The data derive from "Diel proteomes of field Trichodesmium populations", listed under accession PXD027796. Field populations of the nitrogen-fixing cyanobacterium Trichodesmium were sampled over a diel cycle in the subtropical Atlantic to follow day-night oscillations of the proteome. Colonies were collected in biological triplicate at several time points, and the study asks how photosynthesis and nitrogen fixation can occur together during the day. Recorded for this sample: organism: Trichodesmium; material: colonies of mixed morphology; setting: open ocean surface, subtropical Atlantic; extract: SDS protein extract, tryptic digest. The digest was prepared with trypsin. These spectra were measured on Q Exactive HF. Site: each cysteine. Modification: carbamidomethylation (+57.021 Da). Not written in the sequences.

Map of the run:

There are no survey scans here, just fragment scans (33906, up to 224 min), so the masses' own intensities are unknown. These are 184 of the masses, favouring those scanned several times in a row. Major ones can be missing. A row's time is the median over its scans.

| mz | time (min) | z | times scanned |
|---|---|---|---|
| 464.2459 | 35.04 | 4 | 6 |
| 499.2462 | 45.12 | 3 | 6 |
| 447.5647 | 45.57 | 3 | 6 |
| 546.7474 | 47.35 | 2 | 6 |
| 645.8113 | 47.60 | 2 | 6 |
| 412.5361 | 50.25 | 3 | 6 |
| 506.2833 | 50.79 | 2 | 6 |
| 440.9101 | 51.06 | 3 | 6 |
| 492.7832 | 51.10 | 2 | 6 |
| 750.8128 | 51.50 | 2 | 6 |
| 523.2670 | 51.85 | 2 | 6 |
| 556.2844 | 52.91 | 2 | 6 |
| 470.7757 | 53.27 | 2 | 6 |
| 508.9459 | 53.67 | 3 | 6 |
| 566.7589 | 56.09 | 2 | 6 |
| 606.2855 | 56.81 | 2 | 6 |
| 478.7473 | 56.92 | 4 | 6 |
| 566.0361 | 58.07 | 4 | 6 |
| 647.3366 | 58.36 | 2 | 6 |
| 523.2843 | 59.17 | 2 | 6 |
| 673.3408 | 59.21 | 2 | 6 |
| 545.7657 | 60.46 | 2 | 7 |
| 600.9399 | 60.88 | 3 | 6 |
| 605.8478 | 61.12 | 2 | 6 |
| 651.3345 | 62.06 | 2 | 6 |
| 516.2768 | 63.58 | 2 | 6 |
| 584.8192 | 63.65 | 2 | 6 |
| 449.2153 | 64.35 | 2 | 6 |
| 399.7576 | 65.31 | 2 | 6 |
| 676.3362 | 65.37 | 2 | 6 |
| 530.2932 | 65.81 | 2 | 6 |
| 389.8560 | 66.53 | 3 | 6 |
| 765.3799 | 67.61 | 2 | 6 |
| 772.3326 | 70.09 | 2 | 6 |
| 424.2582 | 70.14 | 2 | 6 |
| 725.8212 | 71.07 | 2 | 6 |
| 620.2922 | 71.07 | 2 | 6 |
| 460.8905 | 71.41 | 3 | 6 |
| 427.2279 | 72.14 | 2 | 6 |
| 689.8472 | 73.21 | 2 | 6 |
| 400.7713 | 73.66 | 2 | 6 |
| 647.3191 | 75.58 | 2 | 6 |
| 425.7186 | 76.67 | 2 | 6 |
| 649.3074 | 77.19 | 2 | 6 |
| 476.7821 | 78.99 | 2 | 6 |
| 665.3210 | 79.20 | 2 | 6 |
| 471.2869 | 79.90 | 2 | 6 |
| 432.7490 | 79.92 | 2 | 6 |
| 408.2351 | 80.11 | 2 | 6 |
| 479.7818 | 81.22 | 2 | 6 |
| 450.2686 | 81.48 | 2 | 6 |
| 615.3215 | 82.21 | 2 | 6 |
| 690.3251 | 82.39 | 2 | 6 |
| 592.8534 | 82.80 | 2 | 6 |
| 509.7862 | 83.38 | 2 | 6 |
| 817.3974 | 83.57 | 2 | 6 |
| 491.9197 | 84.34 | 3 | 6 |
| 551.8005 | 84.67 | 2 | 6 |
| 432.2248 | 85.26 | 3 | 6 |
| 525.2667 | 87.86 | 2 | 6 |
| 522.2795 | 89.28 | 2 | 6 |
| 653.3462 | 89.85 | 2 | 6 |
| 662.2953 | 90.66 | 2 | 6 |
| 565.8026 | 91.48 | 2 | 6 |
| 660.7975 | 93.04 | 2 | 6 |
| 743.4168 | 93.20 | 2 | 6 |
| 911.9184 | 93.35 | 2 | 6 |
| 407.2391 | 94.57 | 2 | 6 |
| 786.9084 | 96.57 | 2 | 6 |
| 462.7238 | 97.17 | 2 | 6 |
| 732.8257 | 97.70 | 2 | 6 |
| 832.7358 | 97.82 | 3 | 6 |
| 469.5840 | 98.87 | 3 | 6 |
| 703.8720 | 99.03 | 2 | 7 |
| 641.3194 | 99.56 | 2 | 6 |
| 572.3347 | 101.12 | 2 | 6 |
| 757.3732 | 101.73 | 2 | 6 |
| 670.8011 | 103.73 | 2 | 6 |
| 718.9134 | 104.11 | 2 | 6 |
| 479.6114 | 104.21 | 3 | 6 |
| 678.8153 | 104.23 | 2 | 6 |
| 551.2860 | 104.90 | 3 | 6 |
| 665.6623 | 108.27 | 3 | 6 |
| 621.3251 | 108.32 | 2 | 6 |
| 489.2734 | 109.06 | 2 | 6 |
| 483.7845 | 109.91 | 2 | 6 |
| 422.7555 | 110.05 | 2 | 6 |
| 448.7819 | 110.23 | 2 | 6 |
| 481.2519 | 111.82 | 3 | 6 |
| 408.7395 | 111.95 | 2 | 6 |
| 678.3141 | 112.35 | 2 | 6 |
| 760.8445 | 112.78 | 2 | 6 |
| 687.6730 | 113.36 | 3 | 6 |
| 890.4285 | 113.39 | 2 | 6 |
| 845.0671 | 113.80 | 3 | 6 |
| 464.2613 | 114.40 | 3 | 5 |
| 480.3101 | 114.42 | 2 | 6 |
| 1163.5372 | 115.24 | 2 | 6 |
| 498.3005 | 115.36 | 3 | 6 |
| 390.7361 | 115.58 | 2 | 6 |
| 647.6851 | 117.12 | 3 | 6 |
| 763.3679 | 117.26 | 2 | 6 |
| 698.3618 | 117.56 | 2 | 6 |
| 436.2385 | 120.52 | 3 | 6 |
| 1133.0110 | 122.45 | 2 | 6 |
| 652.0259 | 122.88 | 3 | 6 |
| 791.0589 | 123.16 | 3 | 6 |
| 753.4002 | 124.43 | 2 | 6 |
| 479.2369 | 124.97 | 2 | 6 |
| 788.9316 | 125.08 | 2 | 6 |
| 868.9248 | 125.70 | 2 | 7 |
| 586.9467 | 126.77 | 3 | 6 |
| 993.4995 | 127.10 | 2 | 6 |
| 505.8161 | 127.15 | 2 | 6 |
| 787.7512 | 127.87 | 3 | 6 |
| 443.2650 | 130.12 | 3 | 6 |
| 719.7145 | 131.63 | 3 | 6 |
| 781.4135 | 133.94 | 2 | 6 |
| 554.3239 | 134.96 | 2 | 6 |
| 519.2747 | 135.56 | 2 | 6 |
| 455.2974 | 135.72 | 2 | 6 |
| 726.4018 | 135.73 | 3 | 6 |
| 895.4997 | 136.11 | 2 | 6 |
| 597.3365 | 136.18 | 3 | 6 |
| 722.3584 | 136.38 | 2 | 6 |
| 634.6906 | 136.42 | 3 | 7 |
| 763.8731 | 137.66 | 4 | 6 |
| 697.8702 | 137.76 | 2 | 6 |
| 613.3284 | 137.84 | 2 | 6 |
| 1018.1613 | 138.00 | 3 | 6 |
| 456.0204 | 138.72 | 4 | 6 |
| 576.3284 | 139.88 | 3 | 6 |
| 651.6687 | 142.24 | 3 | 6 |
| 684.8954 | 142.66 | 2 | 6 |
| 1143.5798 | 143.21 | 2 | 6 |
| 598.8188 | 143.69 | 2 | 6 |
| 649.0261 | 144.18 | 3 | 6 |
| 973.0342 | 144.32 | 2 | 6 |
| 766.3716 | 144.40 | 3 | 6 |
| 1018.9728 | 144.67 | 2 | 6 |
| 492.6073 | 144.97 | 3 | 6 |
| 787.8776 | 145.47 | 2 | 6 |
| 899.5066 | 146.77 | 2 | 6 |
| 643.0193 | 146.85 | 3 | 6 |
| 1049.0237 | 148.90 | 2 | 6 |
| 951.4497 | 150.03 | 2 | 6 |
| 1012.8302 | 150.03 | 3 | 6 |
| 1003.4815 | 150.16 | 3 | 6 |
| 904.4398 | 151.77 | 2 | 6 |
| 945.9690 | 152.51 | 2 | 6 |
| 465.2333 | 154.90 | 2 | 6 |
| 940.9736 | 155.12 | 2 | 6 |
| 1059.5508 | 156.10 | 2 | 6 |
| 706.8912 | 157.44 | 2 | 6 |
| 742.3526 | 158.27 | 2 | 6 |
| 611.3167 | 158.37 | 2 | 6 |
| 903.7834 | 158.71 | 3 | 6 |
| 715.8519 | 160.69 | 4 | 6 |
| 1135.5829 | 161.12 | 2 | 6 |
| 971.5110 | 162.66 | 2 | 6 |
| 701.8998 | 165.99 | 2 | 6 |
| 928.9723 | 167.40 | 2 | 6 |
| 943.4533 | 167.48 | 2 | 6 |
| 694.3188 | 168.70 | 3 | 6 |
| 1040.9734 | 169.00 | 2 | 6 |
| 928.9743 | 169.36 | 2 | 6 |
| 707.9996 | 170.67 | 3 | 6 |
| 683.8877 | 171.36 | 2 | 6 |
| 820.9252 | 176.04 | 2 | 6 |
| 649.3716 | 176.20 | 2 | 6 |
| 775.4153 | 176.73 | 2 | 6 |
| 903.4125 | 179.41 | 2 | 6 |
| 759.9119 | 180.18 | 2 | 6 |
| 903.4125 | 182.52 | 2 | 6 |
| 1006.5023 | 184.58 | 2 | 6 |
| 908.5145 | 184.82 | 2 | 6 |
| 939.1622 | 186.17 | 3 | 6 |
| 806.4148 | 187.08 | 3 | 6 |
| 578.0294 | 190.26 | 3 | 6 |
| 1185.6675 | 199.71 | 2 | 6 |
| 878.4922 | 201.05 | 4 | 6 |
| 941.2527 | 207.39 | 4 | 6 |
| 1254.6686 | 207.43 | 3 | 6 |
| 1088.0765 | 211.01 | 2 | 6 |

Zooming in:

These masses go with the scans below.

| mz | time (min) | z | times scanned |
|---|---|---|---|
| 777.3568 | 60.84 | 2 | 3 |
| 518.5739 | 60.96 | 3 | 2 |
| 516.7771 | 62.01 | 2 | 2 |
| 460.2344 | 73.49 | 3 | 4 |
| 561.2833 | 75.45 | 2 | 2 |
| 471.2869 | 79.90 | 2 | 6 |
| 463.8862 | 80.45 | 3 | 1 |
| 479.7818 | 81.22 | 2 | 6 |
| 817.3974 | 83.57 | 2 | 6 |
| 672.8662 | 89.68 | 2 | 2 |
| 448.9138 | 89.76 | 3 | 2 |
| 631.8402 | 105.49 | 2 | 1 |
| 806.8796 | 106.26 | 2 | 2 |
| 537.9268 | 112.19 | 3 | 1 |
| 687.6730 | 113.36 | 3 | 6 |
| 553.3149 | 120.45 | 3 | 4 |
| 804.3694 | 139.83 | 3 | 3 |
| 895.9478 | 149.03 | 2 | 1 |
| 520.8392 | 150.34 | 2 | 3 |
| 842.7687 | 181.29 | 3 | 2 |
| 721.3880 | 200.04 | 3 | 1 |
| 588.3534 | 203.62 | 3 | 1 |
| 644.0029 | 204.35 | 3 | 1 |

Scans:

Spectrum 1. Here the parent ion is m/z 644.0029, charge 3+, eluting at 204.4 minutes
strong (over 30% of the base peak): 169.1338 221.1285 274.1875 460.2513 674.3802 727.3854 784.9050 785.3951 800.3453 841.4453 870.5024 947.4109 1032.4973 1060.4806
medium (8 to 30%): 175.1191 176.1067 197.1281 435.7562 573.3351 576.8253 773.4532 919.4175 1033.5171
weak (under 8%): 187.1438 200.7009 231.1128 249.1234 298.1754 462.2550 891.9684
Explained peaks: 870.5024 is y8 | 800.3453 is b7 | 674.3802 is y6 | 947.4109 is b8 | 460.2513 is y4 | 274.1875 is y2 | 841.4453 is y15^2 | 221.1285 is a2 | 169.1338 is int(PV-CO) | 784.9050 is y14^2 | 727.3854 is y13^2 | 773.4532 is y7 | 175.1191 is y1 | 573.3351 is y5 | 197.1281 is int(PV) | 435.7562 is y8^2 | 919.4175 is a8 | 298.1754 is int(PVT) | 891.9684 is y16^2 | 249.1234 is b2 | 231.1128 is b2-H2O
First choice: FTIDVSDFIPVTLGEVR plus a sodium ion in place of a proton (+21.982 Da), site not determined
Estimated probability: 0.90

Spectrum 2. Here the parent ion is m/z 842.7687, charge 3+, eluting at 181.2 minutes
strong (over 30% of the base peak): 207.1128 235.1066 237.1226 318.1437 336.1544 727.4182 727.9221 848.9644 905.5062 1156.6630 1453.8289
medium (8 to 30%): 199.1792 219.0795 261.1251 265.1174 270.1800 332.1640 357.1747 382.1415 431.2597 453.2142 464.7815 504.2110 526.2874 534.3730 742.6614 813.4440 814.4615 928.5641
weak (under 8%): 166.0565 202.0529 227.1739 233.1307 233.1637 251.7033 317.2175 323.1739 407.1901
Explained peaks: 727.9221 is y13^2 M+1 | 727.4182 is y13^2 | 235.1066 is b2 | 318.1437 is b3-H2O | 1453.8289 is y13 | 336.1544 is b3 | 207.1128 is a2 | 848.9644 is y16^2 | 1156.6630 is y10 | 237.1226 is int(TY-CO) | 905.5062 is y17^2 | 928.5641 is y8 | 813.4440 is y15^2 | 219.0795 is int(AM[Oxidation]) | 265.1174 is int(TY) | 332.1640 is int(AM[Oxidation]L) | 357.1747 is int(LAGD) | 261.1251 is int(M[Oxidation]L) | 382.1415 is int(YAM[Oxidation]) | 199.1792 is int(IL-CO) | 431.2597 is y4 | 526.2874 is int(PSILD) | 464.7815 is y8^2 | 407.1901 is int(ATYA) | 317.2175 is y3 | 233.1307 is int(M[Oxidation]L-CO) | 227.1739 is int(IL)
First choice: YATYAM[Oxidation]LAGDPSILDERVLNGLK
Estimated probability: 0.90

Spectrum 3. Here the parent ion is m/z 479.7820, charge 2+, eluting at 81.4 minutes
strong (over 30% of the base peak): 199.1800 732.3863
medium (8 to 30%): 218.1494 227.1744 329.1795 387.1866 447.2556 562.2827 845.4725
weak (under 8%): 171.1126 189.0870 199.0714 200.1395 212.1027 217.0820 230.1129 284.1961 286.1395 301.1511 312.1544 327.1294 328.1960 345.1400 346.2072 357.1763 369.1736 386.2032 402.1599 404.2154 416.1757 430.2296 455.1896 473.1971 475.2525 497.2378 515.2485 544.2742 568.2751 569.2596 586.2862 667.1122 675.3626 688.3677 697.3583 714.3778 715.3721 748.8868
Explained peaks: 199.1800 is a2 | 732.3863 is y7 | 447.2556 is y4 | 562.2827 is y5 | 227.1744 is b2 | 387.1866 is int(GIDT) | 218.1494 is y2 | 329.1795 is y3-NH3 | 845.4725 is y8 | 284.1961 is b3 | 346.2072 is y3 | 286.1395 is int(GID) | 675.3626 is y6 | 217.0820 is int(DT) | 230.1129 is int(TQ) | 171.1126 is int(IG) | 327.1294 is int(DTQ-H2O) | 328.1960 is y3-H2O | 714.3778 is y7-H2O | 301.1511 is int(TQA) | 345.1400 is int(DTQ) | 199.0714 is int(DT-H2O) | 200.1395 is y2-H2O | 416.1757 is int(DTQA) | 544.2742 is y5-H2O | 212.1027 is int(TQ-H2O) | 189.0870 is int(DT-CO) | 430.2296 is y4-NH3
First choice: LIGIDTQAK
Estimated probability: 0.99

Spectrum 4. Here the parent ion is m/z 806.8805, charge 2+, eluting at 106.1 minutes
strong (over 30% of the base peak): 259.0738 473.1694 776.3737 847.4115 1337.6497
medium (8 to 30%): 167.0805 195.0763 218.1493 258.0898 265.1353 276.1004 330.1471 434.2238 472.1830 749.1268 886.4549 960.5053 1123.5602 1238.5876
Explained peaks: 473.1694 is b4-NH3 | 847.4115 is y8 | 259.0738 is b2-NH3 | 776.3737 is y7 | 1337.6497 is y12 | 960.5053 is y9 | 434.2238 is y4 | 1238.5876 is y11 | 276.1004 is b2 | 1123.5602 is y10 | 472.1830 is b4-H2O | 258.0898 is b2-H2O | 218.1493 is y2
First choice: QM[Oxidation]VDYLAN[Deamidated]NLSEAK
Estimated probability: 0.55
Lower-ranked matches: QM[Oxidation]VDYLANN[Deamidated]LSEAK (prob. 0.45)
Same sequence; the site is what is uncertain.

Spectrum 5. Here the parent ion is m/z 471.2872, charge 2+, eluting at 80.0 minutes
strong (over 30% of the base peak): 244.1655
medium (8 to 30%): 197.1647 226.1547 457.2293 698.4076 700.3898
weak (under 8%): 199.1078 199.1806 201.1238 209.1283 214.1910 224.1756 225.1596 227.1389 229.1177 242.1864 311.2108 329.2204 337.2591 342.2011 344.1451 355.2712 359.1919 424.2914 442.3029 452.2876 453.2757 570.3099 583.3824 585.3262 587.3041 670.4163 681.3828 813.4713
Explained peaks: 244.1655 is y2 | 226.1547 is y2-H2O | 698.4076 is b6 | 457.2293 is int(LDLD) | 700.3898 is y6 | 229.1177 is int(LD) | 342.2011 is int(ILD) | 344.1451 is int(DLD) | 813.4713 is y7 | 670.4163 is a6 | 337.2591 is b3-H2O | 355.2712 is b3 | 681.3828 is b6-NH3 | 201.1238 is int(LD-CO) | 214.1910 is a2 | 587.3041 is y5 | 224.1756 is b2-H2O | 227.1389 is y2-NH3 | 242.1864 is b2 | 225.1596 is b2-NH3 | 452.2876 is b4-H2O | 453.2757 is b4-NH3 | 583.3824 is b5 | 359.1919 is y3
First choice: KILDLDPK
Estimated probability: 0.85
Lower-ranked matches: something else (prob. 0.15)

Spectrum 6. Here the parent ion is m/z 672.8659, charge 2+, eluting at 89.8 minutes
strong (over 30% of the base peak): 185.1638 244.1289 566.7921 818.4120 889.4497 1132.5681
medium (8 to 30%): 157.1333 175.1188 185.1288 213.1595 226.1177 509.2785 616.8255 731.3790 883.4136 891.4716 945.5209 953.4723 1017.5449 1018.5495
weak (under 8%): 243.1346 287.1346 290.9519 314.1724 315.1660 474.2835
Explained peaks: 889.4497 is y7 | 818.4120 is y6 | 1132.5681 is y9 | 185.1638 is a2 | 244.1289 is int(DK) | 566.7921 is y9^2 | 175.1188 is y1 | 213.1595 is b2 | 509.2785 is y8^2 | 1017.5449 is y8 | 731.3790 is y5 | 474.2835 is y3 | 287.1346 is int(ASQ) | 315.1660 is int(DKA) | 243.1346 is int(EL)
First choice: IVDKASQELWR
Estimated probability: 0.99

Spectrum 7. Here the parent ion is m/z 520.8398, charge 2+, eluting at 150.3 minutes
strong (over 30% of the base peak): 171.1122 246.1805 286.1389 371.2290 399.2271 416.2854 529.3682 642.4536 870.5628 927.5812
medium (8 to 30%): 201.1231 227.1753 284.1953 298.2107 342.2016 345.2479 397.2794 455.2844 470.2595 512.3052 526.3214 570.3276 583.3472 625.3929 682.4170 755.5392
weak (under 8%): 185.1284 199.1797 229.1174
Explained peaks: 286.1389 is b3 | 642.4536 is y6 | 171.1122 is b2 | 399.2271 is b4 | 371.2290 is a4 | 870.5628 is y8 | 201.1231 is int(ID-CO) | 583.3472 is b6 | 397.2794 is int(LAIV) | 298.2107 is int(LAI) | 755.5392 is y7 | 470.2595 is b5 | 284.1953 is int(AIV) | 682.4170 is b7 | 342.2016 is int(IDL) | 185.1284 is int(LA) | 229.1174 is int(ID)
First choice: GIDLAIVVIK
Estimated probability: 0.98

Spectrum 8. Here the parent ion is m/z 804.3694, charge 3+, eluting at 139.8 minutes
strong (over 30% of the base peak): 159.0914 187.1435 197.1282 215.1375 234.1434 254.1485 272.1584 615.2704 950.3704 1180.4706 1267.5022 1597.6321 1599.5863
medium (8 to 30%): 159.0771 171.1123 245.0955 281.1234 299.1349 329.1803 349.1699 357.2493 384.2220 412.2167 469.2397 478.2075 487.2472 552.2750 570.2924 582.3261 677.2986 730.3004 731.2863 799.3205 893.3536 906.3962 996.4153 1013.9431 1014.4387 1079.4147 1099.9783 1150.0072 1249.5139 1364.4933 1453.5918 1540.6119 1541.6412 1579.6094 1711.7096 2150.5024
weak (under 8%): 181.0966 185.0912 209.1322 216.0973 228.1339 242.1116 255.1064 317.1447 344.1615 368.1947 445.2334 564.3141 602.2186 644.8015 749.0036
Explained peaks: 254.1485 is b3-H2O | 187.1435 is a2 | 1597.6321 is y14 | 215.1375 is b2 | 1267.5022 is y11 | 950.3704 is y8 | 615.2704 is y5 | 234.1434 is y2 | 272.1584 is b3 | 159.0914 is imm. W | 197.1282 is b2-H2O | 1180.4706 is y10 | 1014.4387 is y19^2 M+1 | 1453.5918 is y12 | 730.3004 is y6 | 299.1349 is y5-H2O^2 | 799.3205 is y14^2 | 1079.4147 is y9 | 1540.6119 is y13 | 1013.9431 is y19^2 | 478.2075 is y4 | 893.3536 is y7 | 349.1699 is y3 | 906.3962 is y16^2 | 159.0771 is int(TG) | 582.3261 is b7-H2O | 1579.6094 is y14-H2O | 329.1803 is int(TGLG) | 171.1123 is int(GL) | 317.1447 is int(GGTT) | 216.0973 is int(GGT) | 228.1339 is int(GLG)
First choice: ITGLGGTTIGSWSTEGYDHEDSK
Estimated probability: 0.99

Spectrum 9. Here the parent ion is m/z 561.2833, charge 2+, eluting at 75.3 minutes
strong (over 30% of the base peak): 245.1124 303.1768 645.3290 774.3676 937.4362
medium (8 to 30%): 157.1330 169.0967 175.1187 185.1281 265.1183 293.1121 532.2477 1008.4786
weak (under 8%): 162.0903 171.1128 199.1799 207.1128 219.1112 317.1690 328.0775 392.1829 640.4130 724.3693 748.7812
Explained peaks: 303.1768 is y2 | 937.4362 is y7 | 645.3290 is y5 | 774.3676 is y6 | 293.1121 is int(YE) | 532.2477 is y4 | 157.1330 is a2 | 185.1281 is b2 | 1008.4786 is y8 | 265.1183 is int(YE-CO) | 175.1187 is y1
First choice: LAYEINN[Deamidated]QR
Estimated probability: 0.95

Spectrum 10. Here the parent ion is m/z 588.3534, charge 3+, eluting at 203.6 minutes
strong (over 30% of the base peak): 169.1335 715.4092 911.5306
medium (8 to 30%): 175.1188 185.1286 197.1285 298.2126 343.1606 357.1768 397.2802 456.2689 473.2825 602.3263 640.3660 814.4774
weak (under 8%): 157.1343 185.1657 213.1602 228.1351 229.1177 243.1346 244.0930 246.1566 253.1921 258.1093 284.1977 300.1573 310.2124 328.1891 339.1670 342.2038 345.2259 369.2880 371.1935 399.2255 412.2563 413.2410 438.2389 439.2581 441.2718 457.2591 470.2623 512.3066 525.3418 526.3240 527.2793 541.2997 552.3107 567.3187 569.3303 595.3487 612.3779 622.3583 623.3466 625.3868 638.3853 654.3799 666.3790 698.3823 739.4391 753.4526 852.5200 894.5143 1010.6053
Explained peaks: 911.5306 is y8 | 715.4092 is y6 | 169.1335 is int(VP-CO) | 602.3263 is y5 | 640.3660 is b6 | 197.1285 is int(VP) | 456.2689 is y8^2 | 814.4774 is y7 | 473.2825 is y4 | 298.2126 is b3 | 185.1286 is b2 | 357.1768 is int(QDL) | 343.1606 is int(VQD) | 175.1188 is y1 | 397.2802 is b4 | 244.0930 is int(QD) | 753.4526 is b7 | 310.2124 is int(LVP) | 345.2259 is y3 | 369.2880 is a4 | 246.1566 is y2 | 157.1343 is a2 | 213.1602 is int(LV) | 328.1891 is int(DLV) | 228.1351 is int(VQ) | 525.3418 is b5 | 185.1657 is int(LV-CO) | 371.1935 is int(LEQ) | 622.3583 is b6-H2O | 284.1977 is int(ALV) | 439.2581 is int(PVLE) | 258.1093 is int(EQ) | 852.5200 is b8 | 342.2038 is int(VLE) | 243.1346 is int(LE) | 229.1177 is int(DL) | 399.2255 is y7-NH3^2 | 698.3823 is y6-NH3 | 470.2623 is int(VLEQ) | 412.2563 is int(ALVQ) | 666.3790 is int(PVLEQV) | 1010.6053 is y9
First choice: IALVQDLVPVLEQVAR
Estimated probability: 0.99

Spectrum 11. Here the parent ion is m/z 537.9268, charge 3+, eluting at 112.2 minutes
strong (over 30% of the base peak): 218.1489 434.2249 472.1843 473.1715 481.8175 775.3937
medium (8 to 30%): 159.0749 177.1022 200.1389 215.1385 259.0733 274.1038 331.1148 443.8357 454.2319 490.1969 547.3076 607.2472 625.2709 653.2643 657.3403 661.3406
Explained peaks: 434.2249 is y4 | 473.1715 is b4-NH3 | 472.1843 is b4-H2O | 775.3937 is y7 | 218.1489 is y2 | 259.0733 is b2-NH3 | 490.1969 is b4 | 653.2643 is b5 | 547.3076 is y5 | 200.1389 is y2-H2O
First choice: QM[Oxidation]VDYLANNLSEAK
Estimated probability: 0.99

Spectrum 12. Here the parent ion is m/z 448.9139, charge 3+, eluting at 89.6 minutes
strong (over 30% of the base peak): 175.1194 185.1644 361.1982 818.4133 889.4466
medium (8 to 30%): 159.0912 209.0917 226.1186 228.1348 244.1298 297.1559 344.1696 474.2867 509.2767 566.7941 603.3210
The same neutral mass as scan 6, in a different charge state and at about the same time. The peaks in common include that scan's y1, y3, y6, y7, y8^2 and y9^2.
Explained peaks: 889.4466 is y7 | 818.4133 is y6 | 185.1644 is a2 | 175.1194 is y1 | 361.1982 is y2 | 566.7941 is y9^2 | 603.3210 is y4 | 509.2767 is y8^2 | 474.2867 is y3 | 344.1696 is y2-NH3 | 244.1298 is int(DK) | 159.0912 is imm. W
First choice: IVDKASQELWR
Estimated probability: 0.99

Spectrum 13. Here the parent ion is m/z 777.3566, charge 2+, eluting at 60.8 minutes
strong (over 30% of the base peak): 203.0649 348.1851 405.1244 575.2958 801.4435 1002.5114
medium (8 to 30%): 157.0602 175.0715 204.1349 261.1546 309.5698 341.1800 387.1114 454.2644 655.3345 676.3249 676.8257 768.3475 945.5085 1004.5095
Explained peaks: 1002.5114 is y11 | 801.4435 is y8 | 203.0649 is b2 | 405.1244 is b4 | 348.1851 is y4 | 575.2958 is y12^2 | 387.1114 is b4-H2O | 341.1800 is int(PDK) | 945.5085 is y10 | 676.8257 is y14^2 M+1 | 676.3249 is y14^2 | 768.3475 is p-H2O^2 | 454.2644 is int(PDKI) | 204.1349 is y2 | 175.0715 is a2 | 261.1546 is y3
First choice: SDSDFGGSPDKISGGK
Estimated probability: 0.99

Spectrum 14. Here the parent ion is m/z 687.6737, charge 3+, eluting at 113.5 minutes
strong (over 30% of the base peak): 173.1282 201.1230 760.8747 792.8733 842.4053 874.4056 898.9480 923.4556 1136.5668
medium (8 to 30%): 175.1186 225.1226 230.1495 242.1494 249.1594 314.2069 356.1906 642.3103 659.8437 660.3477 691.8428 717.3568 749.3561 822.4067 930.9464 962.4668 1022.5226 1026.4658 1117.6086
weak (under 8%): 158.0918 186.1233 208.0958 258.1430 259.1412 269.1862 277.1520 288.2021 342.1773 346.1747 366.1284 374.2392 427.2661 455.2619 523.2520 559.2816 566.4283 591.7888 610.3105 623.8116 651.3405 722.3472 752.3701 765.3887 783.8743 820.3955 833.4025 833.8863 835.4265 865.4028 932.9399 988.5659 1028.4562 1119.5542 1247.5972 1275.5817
Explained peaks: 173.1282 is a2 | 201.1230 is b2 | 842.4053 is y15-CH4SO^2 | 760.8747 is y14-CH4SO^2 | 874.4056 is y15^2 | 792.8733 is y14^2 | 898.9480 is y16-CH4SO^2 | 314.2069 is b3 | 930.9464 is y16^2 | 691.8428 is y12^2 | 660.3477 is y12-CH4SO^2 M+1 | 659.8437 is y12-CH4SO^2 | 717.3568 is y13-CH4SO^2 | 749.3561 is y13^2 | 175.1186 is y1 | 642.3103 is y11^2 | 610.3105 is y11-CH4SO^2 | 865.4028 is y15-H2O^2 | 259.1412 is y2-NH3 | 158.0918 is y1-NH3 | 366.1284 is int(YSD) | 523.2520 is y4-NH3 | 591.7888 is y10^2 | 752.3701 is b14-H2O^2 | 783.8743 is y14-H2O^2
First choice: SLLYSDVTR[Methyl]PGGNM[Oxidation]YTTR
Estimated probability: 0.30
Lower-ranked matches: something else (prob. 0.70)

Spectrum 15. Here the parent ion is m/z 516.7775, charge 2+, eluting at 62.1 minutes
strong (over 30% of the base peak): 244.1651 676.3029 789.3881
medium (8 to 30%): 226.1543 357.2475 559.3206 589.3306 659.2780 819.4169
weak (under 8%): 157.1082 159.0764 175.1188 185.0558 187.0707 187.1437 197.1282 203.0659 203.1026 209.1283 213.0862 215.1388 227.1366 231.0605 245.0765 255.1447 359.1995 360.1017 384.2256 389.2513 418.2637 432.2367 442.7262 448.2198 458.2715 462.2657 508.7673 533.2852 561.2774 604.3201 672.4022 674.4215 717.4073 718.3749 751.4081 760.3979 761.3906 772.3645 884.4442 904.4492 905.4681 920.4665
Explained peaks: 676.3029 is b5 | 244.1651 is y2 | 789.3881 is b6 | 226.1543 is y2-H2O | 357.2475 is y3 | 659.2780 is b5-NH3 | 761.3906 is a6 | 561.2774 is b4 | 772.3645 is b6-NH3 | 245.0765 is int(Q[Deamidated]D) | 432.2367 is b3 | 227.1366 is y2-NH3 | 533.2852 is a4
First choice: RFQQ[Deamidated]DLPK
Estimated probability: 0.90
Lower-ranked matches: RFQ[Deamidated]QDLPK (prob. 0.05)
Same sequence; the site is what is uncertain.

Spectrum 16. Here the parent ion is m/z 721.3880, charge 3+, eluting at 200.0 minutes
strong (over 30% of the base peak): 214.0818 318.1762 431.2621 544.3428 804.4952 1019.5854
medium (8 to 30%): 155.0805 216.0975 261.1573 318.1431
Explained peaks: 318.1762 is y3 | 431.2621 is y4 | 1019.5854 is y9 | 804.4952 is y7 | 544.3428 is y5 | 214.0818 is b3-H2O | 318.1431 is int(GPY) | 155.0805 is int(PG) | 216.0975 is int(SQ) | 261.1573 is y2
First choice: GSSPGVEVGPYLSQFLLIGNK
Estimated probability: 0.90

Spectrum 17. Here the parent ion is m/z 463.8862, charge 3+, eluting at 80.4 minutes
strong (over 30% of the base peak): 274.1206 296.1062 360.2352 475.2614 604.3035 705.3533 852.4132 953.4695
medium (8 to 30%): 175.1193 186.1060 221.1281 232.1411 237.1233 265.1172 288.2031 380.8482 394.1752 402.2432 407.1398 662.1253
Explained peaks: nothing assigned
First choice: unassigned

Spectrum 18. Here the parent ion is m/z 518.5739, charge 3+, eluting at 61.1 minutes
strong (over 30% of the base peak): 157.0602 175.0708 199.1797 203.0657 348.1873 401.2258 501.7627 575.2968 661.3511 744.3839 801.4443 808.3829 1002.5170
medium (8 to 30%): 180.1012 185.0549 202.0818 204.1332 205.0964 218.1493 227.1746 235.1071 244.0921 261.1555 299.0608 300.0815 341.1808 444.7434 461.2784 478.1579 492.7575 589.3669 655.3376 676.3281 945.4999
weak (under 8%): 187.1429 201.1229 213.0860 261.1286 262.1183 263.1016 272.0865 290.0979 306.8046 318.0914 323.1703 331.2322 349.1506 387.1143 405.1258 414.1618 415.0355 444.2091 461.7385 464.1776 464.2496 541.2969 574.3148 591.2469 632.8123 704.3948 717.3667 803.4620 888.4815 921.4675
Same neutral mass as scan 13, in a different charge state and at about the same time. Recurring here: scan 13's y2, y3, y4, y8, y10, y11, y12^2 and y14^2.
Explained peaks: 203.0657 is b2 | 175.0708 is a2 | 801.4443 is y8 | 348.1873 is y4 | 575.2968 is y12^2 | 501.7627 is y11^2 | 1002.5170 is y11 | 401.2258 is y8^2 | 341.1808 is int(PDK) | 235.1071 is int(DF-CO) | 589.3669 is y6 | 261.1555 is y3 | 461.2784 is y5 | 205.0964 is int(FG) | 945.4999 is y10 | 444.7434 is y9^2 | 492.7575 is y11-H2O^2 | 204.1332 is y2 | 676.3281 is y14^2 | 202.0818 is int(GGS) | 300.0815 is int(DSD-H2O) | 185.0549 is b2-H2O | 387.1143 is b4-H2O | 704.3948 is y7 | 262.1183 is int(FGG) | 272.0865 is b3-H2O | 632.8123 is y13^2 | 213.0860 is int(PD) | 290.0979 is b3 | 318.0914 is int(DSD) | 888.4815 is y9 | 349.1506 is int(FGGS) | 464.2496 is y10-H2O^2 | 541.2969 is int(PDKIS) | 263.1016 is int(DF) | 405.1258 is b4 | 201.1229 is int(IS)
First choice: SDSDFGGSPDKISGGK
Estimated probability: 0.99

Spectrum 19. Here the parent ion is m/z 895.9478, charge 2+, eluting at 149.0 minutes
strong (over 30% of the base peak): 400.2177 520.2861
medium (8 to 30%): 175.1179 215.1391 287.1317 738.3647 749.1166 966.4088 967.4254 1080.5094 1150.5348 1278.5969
Explained peaks: 520.2861 is y4 | 400.2177 is b4 | 966.4088 is y8 | 1150.5348 is y10 | 287.1317 is int(SQA) | 1278.5969 is y11 | 175.1179 is y1
First choice: LSQALQALSDEDPTFR
Estimated probability: 0.90

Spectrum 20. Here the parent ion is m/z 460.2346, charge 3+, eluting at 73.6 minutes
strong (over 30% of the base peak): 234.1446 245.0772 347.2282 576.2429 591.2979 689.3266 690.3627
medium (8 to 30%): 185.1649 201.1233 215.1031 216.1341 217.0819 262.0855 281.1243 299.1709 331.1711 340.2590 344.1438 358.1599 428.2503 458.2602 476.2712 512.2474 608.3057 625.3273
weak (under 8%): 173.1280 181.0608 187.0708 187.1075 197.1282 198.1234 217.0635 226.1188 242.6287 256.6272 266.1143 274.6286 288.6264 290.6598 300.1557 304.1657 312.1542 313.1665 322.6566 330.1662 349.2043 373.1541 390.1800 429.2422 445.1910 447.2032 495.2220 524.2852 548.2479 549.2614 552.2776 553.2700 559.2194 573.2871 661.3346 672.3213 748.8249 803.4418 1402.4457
Explained peaks: 591.2979 is y5 | 234.1446 is y2 | 576.2429 is b5 | 690.3627 is y6 | 245.0772 is int(DE) | 347.2282 is y3 | 689.3266 is b6 | 476.2712 is y4 | 216.1341 is y2-H2O | 344.1438 is int(VDE) | 625.3273 is b6-CH4SO | 358.1599 is int(DEI) | 217.0819 is int(DE-CO) | 201.1233 is int(IS) | 458.2602 is y4-H2O | 215.1031 is b4-H2O^2 | 262.0855 is b2 | 428.2503 is int(KGEL) | 512.2474 is b5-CH4SO | 390.1800 is b3 | 559.2194 is b5-NH3 | 173.1280 is int(IS-CO) | 445.1910 is int(DEIS) | 548.2479 is a5 | 661.3346 is a6 | 187.0708 is int(GE) | 312.1542 is int(EIS-H2O) | 447.2032 is b4 | 288.6264 is b5^2 | 803.4418 is y7 | 373.1541 is b3-NH3 | 330.1662 is int(EIS) | 300.1557 is int(GEL)
First choice: M[Oxidation]NKGELVDEISK
Estimated probability: 0.99

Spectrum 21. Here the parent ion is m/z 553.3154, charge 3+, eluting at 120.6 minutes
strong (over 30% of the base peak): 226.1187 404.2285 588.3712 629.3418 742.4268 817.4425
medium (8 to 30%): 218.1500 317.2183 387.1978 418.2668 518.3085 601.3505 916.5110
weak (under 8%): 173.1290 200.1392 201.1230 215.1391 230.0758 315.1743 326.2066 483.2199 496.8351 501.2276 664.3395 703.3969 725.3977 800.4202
Explained peaks: 629.3418 is b6 | 817.4425 is y8 | 742.4268 is b7 | 404.2285 is b4 | 226.1187 is int(PQ) | 588.3712 is y6 | 418.2668 is y4 | 218.1500 is y2 | 916.5110 is y9 | 317.2183 is y3 | 601.3505 is a6 | 703.3969 is y7 | 725.3977 is b7-NH3 | 800.4202 is y8-NH3 | 200.1392 is y2-H2O | 201.1230 is y2-NH3 | 315.1743 is b6^2 | 215.1391 is int(IT) | 230.0758 is int(ND)
First choice: KFGAPQIVNDGITVAK
Estimated probability: 0.98

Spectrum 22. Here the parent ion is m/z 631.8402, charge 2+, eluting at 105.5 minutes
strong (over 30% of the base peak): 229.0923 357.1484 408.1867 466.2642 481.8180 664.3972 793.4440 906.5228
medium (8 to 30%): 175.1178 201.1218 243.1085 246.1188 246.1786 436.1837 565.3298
Explained peaks: 793.4440 is y7 | 664.3972 is y6 | 466.2642 is y4 | 906.5228 is y8 | 229.0923 is b3 | 357.1484 is b4 | 565.3298 is y5 | 246.1786 is y2 | 243.1085 is int(NQ)
First choice: GGNQIEVVGYVK
Estimated probability: 0.99

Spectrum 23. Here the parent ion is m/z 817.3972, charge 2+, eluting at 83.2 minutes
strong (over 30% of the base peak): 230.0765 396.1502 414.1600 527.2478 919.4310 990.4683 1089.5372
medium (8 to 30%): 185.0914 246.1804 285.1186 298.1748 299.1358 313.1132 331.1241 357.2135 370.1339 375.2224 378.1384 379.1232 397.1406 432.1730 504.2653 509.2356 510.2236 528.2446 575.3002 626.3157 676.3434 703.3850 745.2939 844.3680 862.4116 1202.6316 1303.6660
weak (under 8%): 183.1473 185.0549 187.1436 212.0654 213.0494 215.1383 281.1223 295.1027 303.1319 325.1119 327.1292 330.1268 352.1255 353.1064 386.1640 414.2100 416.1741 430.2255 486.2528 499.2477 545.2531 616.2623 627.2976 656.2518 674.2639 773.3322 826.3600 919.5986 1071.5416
Explained peaks: nothing assigned
First choice: none found

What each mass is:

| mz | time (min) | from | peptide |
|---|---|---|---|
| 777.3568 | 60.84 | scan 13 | SDSDFGGSPDKISGGK |
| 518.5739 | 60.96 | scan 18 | SDSDFGGSPDKISGGK |
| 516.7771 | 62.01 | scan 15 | RFQQ[Deamidated]DLPK (site uncertain) |
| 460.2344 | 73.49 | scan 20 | M[Oxidation]NKGELVDEISK |
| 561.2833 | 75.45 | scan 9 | LAYEINN[Deamidated]QR |
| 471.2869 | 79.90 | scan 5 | KILDLDPK |
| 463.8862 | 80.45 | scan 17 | not assigned |
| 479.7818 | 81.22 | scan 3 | LIGIDTQAK |
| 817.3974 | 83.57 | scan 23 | not assigned |
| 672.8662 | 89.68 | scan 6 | IVDKASQELWR |
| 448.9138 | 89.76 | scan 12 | IVDKASQELWR |
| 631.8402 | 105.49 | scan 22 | GGNQIEVVGYVK |
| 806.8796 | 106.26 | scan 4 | QM[Oxidation]VDYLAN[Deamidated]NLSEAK (site uncertain) |
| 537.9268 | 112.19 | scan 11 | QM[Oxidation]VDYLANNLSEAK |
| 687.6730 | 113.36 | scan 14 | SLLYSDVTR[Methyl]PGGNM[Oxidation]YTTR (only a guess) |
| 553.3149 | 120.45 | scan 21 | KFGAPQIVNDGITVAK |
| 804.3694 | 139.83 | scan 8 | ITGLGGTTIGSWSTEGYDHEDSK |
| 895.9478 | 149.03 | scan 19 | LSQALQALSDEDPTFR |
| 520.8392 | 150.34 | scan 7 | GIDLAIVVIK |
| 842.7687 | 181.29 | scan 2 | YATYAM[Oxidation]LAGDPSILDERVLNGLK |
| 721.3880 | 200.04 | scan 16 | GSSPGVEVGPYLSQFLLIGNK |
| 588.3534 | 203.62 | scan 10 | IALVQDLVPVLEQVAR |
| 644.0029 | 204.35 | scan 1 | FTIDVSDFIPVTLGEVR and a sodium ion in place of a proton (+21.982 Da), position not fixed by the fragments |